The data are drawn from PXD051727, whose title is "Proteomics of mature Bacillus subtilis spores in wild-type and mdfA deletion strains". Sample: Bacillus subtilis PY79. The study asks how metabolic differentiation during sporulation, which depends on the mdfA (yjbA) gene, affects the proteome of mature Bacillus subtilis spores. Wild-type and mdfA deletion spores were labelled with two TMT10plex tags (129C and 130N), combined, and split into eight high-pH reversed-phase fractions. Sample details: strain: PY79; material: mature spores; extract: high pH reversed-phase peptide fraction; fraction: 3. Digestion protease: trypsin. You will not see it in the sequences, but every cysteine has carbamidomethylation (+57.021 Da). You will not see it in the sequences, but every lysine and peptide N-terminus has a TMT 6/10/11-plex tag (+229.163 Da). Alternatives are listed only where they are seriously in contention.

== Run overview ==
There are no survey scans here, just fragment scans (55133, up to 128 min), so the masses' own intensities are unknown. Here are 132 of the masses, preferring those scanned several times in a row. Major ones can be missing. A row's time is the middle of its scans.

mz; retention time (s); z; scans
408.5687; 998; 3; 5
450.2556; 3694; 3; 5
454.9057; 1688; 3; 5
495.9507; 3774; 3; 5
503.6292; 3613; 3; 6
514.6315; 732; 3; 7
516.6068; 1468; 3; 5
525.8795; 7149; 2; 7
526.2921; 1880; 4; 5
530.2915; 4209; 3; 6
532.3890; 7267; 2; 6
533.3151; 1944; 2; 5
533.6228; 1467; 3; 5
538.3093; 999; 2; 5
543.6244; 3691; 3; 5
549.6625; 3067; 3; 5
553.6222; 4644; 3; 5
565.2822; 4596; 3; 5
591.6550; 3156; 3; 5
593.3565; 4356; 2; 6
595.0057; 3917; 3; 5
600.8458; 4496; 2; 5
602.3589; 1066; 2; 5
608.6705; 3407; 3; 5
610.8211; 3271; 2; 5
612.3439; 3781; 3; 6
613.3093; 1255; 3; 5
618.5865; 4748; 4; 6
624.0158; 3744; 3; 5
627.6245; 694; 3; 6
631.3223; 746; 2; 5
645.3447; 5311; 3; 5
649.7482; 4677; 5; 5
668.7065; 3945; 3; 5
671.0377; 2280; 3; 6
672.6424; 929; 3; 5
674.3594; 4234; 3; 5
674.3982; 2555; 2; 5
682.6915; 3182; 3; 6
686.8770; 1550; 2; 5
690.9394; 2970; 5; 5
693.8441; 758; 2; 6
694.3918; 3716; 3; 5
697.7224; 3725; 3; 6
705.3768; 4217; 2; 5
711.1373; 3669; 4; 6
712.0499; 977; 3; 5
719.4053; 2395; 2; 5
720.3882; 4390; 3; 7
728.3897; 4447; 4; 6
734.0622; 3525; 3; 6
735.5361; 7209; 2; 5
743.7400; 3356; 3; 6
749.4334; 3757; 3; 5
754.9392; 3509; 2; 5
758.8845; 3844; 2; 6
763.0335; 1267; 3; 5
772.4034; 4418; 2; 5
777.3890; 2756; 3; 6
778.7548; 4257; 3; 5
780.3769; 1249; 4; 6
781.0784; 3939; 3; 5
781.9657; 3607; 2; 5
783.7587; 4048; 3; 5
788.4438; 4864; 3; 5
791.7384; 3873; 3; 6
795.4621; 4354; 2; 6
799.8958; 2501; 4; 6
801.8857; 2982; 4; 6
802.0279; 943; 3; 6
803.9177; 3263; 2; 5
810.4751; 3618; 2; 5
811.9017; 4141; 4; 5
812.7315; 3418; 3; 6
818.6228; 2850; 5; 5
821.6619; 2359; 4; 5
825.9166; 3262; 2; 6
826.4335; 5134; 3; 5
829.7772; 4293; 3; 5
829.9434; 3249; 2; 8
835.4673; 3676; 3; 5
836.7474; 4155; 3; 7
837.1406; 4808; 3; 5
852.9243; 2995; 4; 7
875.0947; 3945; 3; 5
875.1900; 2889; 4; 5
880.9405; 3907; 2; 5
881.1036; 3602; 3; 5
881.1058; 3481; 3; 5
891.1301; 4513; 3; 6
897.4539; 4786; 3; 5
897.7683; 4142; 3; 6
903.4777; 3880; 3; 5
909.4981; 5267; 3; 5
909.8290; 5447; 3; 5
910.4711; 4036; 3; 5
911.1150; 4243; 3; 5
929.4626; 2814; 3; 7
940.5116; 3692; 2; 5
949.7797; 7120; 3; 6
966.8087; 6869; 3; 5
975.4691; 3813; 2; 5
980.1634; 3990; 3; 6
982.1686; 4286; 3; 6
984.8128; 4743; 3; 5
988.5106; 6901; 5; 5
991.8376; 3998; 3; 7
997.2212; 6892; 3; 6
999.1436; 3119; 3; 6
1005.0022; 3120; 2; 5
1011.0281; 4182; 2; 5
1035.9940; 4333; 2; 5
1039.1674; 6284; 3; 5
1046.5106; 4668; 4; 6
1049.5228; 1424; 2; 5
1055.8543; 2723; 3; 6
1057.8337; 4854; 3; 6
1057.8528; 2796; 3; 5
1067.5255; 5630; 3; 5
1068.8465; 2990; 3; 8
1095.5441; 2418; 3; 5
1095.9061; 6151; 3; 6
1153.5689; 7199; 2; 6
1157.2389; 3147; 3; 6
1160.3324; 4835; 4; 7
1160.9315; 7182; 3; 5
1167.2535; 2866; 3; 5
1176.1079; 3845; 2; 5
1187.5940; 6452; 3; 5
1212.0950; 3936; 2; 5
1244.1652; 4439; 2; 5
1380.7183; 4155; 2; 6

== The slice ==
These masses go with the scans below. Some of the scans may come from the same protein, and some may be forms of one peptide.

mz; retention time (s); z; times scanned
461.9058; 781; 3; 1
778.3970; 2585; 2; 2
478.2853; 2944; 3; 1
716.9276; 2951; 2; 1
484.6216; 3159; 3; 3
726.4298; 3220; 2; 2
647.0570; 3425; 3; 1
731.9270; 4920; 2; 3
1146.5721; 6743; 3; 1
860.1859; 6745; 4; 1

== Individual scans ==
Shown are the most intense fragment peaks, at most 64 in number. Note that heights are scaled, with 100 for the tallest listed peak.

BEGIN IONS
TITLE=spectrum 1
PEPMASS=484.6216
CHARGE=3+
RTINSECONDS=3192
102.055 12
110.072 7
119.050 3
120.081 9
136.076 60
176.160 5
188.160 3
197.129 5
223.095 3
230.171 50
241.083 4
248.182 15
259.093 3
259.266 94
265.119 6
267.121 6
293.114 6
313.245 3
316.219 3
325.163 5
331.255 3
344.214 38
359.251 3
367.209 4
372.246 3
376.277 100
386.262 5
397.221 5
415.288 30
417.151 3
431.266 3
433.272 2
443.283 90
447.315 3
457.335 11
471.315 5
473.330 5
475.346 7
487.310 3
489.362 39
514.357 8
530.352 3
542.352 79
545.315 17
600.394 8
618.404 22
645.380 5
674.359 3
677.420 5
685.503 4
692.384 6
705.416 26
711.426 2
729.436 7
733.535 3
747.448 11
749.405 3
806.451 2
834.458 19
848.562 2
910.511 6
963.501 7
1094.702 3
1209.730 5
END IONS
First choice: NVVYEEIK
Confidence: 99%
From: Uncharacterized zinc protease YmxG (ymxG, Q04805)
Fragment matches: {"y1": 376.277, "b2": 443.283, "b3": 542.352, "Imm-Y": 136.076, "tag ion": 230.171, "y2": 489.362, "b1": 344.214, "a2": 415.288, "b4": 705.416, "y3": 618.404, "b5": 834.458, "Imm-E": 102.055, "y4": 747.448, "a3": 514.357, "y3-18": 600.394, "b6": 963.501, "y4-18": 729.436, "int. YE": 293.114, "y5": 910.511, "int. YE-28": 265.119, "a4": 677.420, "int. EE-18": 241.083, "a1": 316.219, "y1-17": 359.251, "int. EE": 259.093}

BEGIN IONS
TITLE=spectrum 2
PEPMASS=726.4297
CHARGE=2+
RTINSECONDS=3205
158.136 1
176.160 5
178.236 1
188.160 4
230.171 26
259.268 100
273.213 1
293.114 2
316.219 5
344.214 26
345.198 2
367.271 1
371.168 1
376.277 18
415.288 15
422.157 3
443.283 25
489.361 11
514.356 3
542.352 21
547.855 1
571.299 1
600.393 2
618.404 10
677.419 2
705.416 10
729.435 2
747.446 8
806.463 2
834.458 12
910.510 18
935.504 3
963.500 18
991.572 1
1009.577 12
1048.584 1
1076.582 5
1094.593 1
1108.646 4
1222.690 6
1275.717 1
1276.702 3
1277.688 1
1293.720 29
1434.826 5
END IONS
Same neutral mass as scan 1, in a different charge state and at about the same time. The peaks in common include that scan's b4, b5, b6, y1, y2, y3, y4 and y5.
First choice: NVVYEEIK
Confidence: 99%
From: Uncharacterized zinc protease YmxG (ymxG, Q04805)
Fragment matches: {"tag ion": 230.171, "b1": 344.214, "b2": 443.283, "b3": 542.352, "y1": 376.277, "b6": 963.500, "y5": 910.510, "a2": 415.288, "b5": 834.458, "y6": 1009.577, "y2": 489.361, "b4": 705.416, "y3": 618.404, "y4": 747.446, "b7": 1076.582, "a1": 316.219, "y7": 1108.646, "a6": 935.504, "a3": 514.356, "int. YEE": 422.157, "a5": 806.463, "y4-18": 729.435, "a4": 677.419, "int. YE": 293.114, "y3-18": 600.393, "a7": 1048.584, "y6-18": 991.572}

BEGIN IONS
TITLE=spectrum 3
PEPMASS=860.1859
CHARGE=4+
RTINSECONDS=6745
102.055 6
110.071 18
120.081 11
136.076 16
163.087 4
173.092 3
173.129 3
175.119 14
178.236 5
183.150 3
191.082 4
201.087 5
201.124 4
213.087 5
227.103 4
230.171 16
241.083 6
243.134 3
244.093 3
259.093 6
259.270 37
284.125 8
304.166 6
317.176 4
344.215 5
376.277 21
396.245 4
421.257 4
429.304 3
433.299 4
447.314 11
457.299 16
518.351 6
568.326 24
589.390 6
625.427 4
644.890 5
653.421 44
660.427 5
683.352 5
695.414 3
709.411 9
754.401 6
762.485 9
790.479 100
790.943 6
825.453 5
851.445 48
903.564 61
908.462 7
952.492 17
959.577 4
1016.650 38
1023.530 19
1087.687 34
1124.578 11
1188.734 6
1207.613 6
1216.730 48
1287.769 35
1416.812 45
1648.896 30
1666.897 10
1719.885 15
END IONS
First choice: NIPVHILAEAEYSIEEEM(+15.99)TATPADFFVR
Confidence: 99%
From: Aerobic glycerol-3-phosphate dehydrogenase (glpD, P18158)
Fragment matches: {"b5": 790.479, "b6": 903.564, "y7": 851.445, "b9": 1216.730, "b11": 1416.812, "b4": 653.421, "b7": 1016.650, "b10": 1287.769, "b8": 1087.687, "b13-18": 1648.896, "y4": 568.326, "y9": 1023.530, "Imm-H": 110.071, "y8": 952.492, "tag ion": 230.171, "Imm-Y": 136.076, "b2": 457.299, "y1": 175.119, "y10": 1124.578, "Imm-F": 120.081, "b13": 1666.897, "a5": 762.485, "int. PAD": 284.125, "a9": 1188.734, "int. EE": 259.093, "int. EE-18": 241.083, "y11-64": 1207.613, "Imm-E": 102.055, "y5": 683.352, "int. AE": 201.087, "b1": 344.215, "int. SI": 201.124, "a4": 625.427, "y3": 421.257, "a2": 429.304, "int. IE": 243.134, "int. TA": 173.092, "int. SI-28": 173.129}

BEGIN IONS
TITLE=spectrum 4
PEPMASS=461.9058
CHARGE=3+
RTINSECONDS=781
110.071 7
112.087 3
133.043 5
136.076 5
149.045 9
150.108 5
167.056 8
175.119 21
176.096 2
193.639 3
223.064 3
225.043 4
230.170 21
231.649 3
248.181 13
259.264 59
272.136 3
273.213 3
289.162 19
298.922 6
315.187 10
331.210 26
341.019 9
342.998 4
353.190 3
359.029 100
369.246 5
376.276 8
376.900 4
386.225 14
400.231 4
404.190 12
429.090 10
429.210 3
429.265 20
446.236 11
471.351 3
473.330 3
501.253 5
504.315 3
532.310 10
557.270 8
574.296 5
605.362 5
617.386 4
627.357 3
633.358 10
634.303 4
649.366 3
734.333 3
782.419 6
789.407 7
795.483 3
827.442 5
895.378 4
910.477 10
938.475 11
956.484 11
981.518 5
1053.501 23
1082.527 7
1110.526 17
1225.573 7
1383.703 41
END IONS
First choice: RYTCQN(+0.98)GVR
Confidence: 99%
From: Uncharacterized zinc protease YmxG (ymxG, Q04805)
Fragment matches: {"precursor": 1383.703, "y3": 331.210, "b6": 1053.501, "y1": 175.119, "tag ion": 230.170, "b7": 1110.526, "y4": 446.236, "b5": 938.475, "b3-17": 633.358, "a5": 910.477, "b2-17": 532.310, "y5-17": 557.270, "a7": 1082.527, "Imm-Y": 136.076, "y5": 574.296, "Imm-C(cam)": 133.043, "b1(2+)": 193.639, "y6": 734.333, "Imm-R-17": 112.087, "y4-17": 429.210}

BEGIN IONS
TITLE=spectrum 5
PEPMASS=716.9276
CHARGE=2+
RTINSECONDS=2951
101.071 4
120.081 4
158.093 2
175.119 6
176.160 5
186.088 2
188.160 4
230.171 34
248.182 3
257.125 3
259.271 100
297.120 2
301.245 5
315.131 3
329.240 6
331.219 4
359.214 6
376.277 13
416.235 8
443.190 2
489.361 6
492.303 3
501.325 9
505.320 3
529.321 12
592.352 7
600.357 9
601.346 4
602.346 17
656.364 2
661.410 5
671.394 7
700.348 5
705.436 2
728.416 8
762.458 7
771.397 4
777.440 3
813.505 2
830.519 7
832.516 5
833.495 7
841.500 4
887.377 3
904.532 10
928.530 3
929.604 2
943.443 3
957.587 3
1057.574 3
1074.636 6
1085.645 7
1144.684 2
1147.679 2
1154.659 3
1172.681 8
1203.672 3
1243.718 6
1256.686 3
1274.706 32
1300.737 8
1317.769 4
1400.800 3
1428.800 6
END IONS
First choice: EGIAAGLSEK
Confidence: 99%
From: Aerobic glycerol-3-phosphate dehydrogenase (glpD, P18158)
Fragment matches: {"tag ion": 230.171, "y1": 376.277, "b3": 529.321, "y7": 904.532, "b4": 600.357, "a3": 501.325, "b2": 416.235, "b6": 728.416, "y6": 833.495, "y3": 592.352, "y5": 762.458, "b5": 671.394, "b1": 359.214, "y9": 1074.636, "b7": 841.500, "a1": 331.219, "y2": 505.320, "b9": 1057.574, "b8": 928.530, "a7": 813.505, "y4": 705.436}

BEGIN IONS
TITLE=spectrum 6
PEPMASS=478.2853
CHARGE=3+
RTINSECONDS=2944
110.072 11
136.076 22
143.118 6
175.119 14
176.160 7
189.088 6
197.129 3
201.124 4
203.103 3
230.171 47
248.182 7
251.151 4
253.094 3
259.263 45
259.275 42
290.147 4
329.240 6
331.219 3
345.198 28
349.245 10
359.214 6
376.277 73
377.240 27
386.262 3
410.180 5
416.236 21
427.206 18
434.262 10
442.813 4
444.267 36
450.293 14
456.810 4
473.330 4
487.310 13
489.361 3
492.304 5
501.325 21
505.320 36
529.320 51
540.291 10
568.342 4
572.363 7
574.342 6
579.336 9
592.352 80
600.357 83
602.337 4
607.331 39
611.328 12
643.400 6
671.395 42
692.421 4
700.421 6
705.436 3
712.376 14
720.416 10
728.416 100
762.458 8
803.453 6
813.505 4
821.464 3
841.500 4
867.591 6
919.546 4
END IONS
The same neutral mass as scan 5, at another charge and at about the same time. The peaks in common include that scan's b5, b6, b7, y1, y2, y3, y4 and y5.
First choice: EGIAAGLSEK
Confidence: 99%
From: Aerobic glycerol-3-phosphate dehydrogenase (glpD, P18158)
Fragment matches: {"b6": 728.416, "b4": 600.357, "y3": 592.352, "y1": 376.277, "b3": 529.320, "tag ion": 230.171, "b5": 671.395, "y2": 505.320, "b2": 416.236, "a3": 501.325, "y2-18": 487.310, "y5": 762.458, "a4": 572.363, "a5": 643.400, "b1": 359.214, "y3-18": 574.342, "a6": 700.421, "int. LS": 201.124, "a7": 813.505, "b7": 841.500, "a1": 331.219, "y4": 705.436}

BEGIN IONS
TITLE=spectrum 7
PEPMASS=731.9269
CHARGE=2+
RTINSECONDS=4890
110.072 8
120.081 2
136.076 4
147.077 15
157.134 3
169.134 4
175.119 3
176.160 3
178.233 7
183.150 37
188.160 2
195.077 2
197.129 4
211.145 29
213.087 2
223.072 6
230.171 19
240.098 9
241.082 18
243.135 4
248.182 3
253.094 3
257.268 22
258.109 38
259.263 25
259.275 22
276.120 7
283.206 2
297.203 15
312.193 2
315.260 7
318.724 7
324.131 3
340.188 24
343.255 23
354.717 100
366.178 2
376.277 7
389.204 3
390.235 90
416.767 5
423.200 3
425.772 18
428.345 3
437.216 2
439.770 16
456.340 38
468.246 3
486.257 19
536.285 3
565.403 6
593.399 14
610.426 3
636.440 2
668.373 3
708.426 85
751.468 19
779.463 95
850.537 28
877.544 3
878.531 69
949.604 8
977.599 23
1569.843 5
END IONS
First choice: LLHDAVVPLEQ
Confidence: 99%
From: Aerobic glycerol-3-phosphate dehydrogenase (glpD, P18158)
Fragment matches: {"b5": 779.463, "b5(2+)": 390.235, "b4": 708.426, "b6": 878.531, "y2-18": 258.109, "b2": 456.340, "int. PL-28": 183.150, "int. PL": 211.145, "a6": 850.537, "int. PLE": 340.188, "b7": 977.599, "b1": 343.255, "tag ion": 230.171, "a5": 751.468, "y4": 486.257, "b6(2+)": 439.770, "y1": 147.077, "b3": 593.399, "a7": 949.604, "Imm-H": 110.072, "y2": 276.120, "a1": 315.260, "a3": 565.403, "int. VP": 197.129, "int. LE": 243.135, "int. VP-28": 169.134, "y3": 389.204, "int. HD": 253.094, "y4-18": 468.246, "int. HDAV": 423.200, "a2": 428.345, "int. HDA": 324.131, "int. LHDA": 437.216, "int. LHD": 366.178}

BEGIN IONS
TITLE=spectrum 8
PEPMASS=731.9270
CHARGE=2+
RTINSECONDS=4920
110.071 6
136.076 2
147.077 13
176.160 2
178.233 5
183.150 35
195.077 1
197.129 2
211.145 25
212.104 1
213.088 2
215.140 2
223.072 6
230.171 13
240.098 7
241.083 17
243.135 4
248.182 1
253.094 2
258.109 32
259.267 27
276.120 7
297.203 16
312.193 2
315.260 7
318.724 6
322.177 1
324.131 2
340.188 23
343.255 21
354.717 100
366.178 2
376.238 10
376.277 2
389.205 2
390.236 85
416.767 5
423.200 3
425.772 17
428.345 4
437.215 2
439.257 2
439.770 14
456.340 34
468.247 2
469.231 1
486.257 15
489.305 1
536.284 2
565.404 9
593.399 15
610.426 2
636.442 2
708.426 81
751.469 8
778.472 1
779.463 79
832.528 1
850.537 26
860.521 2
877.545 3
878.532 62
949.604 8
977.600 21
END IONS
The same precursor as scan 7. Recurring here: scan 7's b5(2+), b6, b6(2+), b7, y1, y2, y3 and y4.
First choice: LLHDAVVPLEQ
Confidence: 99%
From: Aerobic glycerol-3-phosphate dehydrogenase (glpD, P18158)
Fragment matches: {"b5(2+)": 390.236, "b4": 708.426, "b5": 779.463, "b6": 878.532, "int. PL-28": 183.150, "b2": 456.340, "y2-18": 258.109, "a6": 850.537, "int. PL": 211.145, "int. PLE": 340.188, "b7": 977.600, "b1": 343.255, "b3": 593.399, "y4": 486.257, "b6(2+)": 439.770, "tag ion": 230.171, "y1": 147.077, "a3": 565.404, "a5": 751.469, "a7": 949.604, "y2": 276.120, "a1": 315.260, "Imm-H": 110.071, "int. LE": 243.135, "a2": 428.345, "int. HDAV": 423.200, "y3": 389.205, "int. HD": 253.094, "int. HDA": 324.131, "int. LHDA": 437.215, "b6-18": 860.521, "y4-18": 468.247, "int. LHD": 366.178, "int. LE-28": 215.140, "int. VP": 197.129, "int. VPLE": 439.257, "b7(2+)": 489.305, "y4-17": 469.231, "int. PLE-18": 322.177}

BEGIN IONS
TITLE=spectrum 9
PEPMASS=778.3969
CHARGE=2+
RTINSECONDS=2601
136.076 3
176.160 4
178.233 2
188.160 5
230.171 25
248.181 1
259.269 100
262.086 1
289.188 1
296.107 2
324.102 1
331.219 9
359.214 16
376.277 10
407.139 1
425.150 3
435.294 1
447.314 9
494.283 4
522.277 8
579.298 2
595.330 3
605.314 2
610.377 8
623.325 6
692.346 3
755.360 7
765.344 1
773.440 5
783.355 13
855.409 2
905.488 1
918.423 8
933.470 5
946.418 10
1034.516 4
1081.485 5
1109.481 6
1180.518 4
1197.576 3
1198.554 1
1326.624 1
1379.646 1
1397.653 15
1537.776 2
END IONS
First choice: EYTCYYAK
Confidence: 99%
From: Uncharacterized zinc protease YmxG (ymxG, Q04805)
Fragment matches: {"tag ion": 230.171, "b1": 359.214, "b4": 783.355, "y1": 376.277, "b5": 946.418, "a1": 331.219, "y2": 447.314, "y3": 610.377, "a5": 918.423, "b2": 522.277, "a4": 755.360, "b3": 623.325, "b6": 1109.481, "y4": 773.440, "a6": 1081.485, "y5": 933.470, "b7": 1180.518, "a2": 494.283, "y6": 1034.516, "y7": 1197.576, "a3": 595.330, "Imm-Y": 136.076, "int. YTC": 425.150, "b3-18": 605.314, "b4-18": 765.344, "int. YTC-18": 407.139}

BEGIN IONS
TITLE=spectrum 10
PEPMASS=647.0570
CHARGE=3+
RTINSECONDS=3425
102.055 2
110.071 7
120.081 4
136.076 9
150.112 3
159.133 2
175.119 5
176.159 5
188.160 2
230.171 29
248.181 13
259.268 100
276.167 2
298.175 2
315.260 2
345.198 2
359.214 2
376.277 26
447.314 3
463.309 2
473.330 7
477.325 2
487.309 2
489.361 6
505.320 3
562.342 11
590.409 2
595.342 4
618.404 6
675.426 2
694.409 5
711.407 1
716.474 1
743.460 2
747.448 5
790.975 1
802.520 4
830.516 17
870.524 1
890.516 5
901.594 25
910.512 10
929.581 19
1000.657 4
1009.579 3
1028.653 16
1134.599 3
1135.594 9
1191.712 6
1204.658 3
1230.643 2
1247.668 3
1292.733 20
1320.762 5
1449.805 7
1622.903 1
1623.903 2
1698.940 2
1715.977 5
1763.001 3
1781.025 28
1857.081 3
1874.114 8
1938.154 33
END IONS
First choice: EKNVVYEEIK at M+1
Confidence: 99%
From: Uncharacterized zinc protease YmxG (ymxG, Q04805)
Fragment matches: {"precursor": 1938.154, "tag ion": 230.171, "y1": 376.277, "a4": 901.594, "b4": 929.581, "b3": 830.516, "b5": 1028.653, "y5": 910.512, "Imm-Y": 136.076, "b8": 1449.805, "b6": 1191.712, "y2": 489.361, "y3": 618.404, "y4": 747.448, "b7": 1320.762, "a3": 802.520, "a5": 1000.657, "y6": 1009.579, "Imm-E": 102.055, "b1": 359.214, "b2": 716.474}

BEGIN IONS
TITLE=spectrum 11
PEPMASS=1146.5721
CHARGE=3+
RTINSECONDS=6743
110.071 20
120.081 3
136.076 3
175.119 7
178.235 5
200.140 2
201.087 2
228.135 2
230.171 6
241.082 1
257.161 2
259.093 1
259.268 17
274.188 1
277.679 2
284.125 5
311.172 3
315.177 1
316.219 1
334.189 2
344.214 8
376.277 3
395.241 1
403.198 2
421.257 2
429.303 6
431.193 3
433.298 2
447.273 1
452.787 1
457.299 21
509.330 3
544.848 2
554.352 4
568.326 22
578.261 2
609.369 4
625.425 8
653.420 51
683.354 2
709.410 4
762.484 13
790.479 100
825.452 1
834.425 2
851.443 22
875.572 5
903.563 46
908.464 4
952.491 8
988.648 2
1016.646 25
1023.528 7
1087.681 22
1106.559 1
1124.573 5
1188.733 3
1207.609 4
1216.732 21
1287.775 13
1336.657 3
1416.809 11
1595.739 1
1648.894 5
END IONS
The same neutral mass as scan 3, at another charge and at about the same time. Shared peaks include that scan's y1, y3, y4, y5, y7, y8, y9 and y10.
First choice: NIPVHILAEAEYSIEEEM(+15.99)TATPADFFVR
Confidence: 99%
From: Aerobic glycerol-3-phosphate dehydrogenase (glpD, P18158)
Fragment matches: {"b5": 790.479, "b4": 653.420, "b6": 903.563, "b7": 1016.646, "b8": 1087.681, "y4": 568.326, "y7": 851.443, "b9": 1216.732, "b2": 457.299, "Imm-H": 110.071, "b10": 1287.775, "a5": 762.484, "b11": 1416.809, "b1": 344.214, "y8": 952.491, "a4": 625.425, "y1": 175.119, "y9": 1023.528, "tag ion": 230.171, "a2": 429.303, "int. PAD": 284.125, "b13-18": 1648.894, "y10": 1124.573, "a6": 875.572, "y11-64": 1207.609, "b3": 554.352, "a9": 1188.733, "y12-64": 1336.657, "Imm-F": 120.081, "Imm-Y": 136.076, "int. PADF": 431.193, "y5": 683.354, "y3": 421.257, "int. AE": 201.087, "int. PADFF": 578.261, "y2-17": 257.161, "int. PVH": 334.189, "a7": 988.648, "int. IPVH": 447.273, "y2": 274.188, "a1": 316.219, "int. EE-18": 241.082, "y10-18": 1106.559, "int. EE": 259.093}

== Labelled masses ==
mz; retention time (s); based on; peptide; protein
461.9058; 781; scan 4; RYTCQN(+0.98)GVR; ymxG
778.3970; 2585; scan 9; EYTCYYAK; ymxG
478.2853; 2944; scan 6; EGIAAGLSEK; glpD
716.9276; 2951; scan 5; EGIAAGLSEK; glpD
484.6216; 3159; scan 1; NVVYEEIK; ymxG
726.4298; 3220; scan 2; NVVYEEIK; ymxG
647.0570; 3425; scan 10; EKNVVYEEIK at M+1; ymxG
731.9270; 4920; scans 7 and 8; LLHDAVVPLEQ; glpD
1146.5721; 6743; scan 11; NIPVHILAEAEYSIEEEM(+15.99)TATPADFFVR; glpD
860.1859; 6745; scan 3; NIPVHILAEAEYSIEEEM(+15.99)TATPADFFVR; glpD

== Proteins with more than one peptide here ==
- Scans 1, 2, 4, 9 and 10: 4 peptides of Uncharacterized zinc protease YmxG (ymxG, Q04805). These scans cover residues 4-12, 82-89 and 119-128 of its 409 residues.
- Scans 3, 5, 6, 7, 8 and 11: 3 peptides of Aerobic glycerol-3-phosphate dehydrogenase (glpD, P18158). These scans cover residues 434-443, 474-501 and 545-555 of its 555 residues.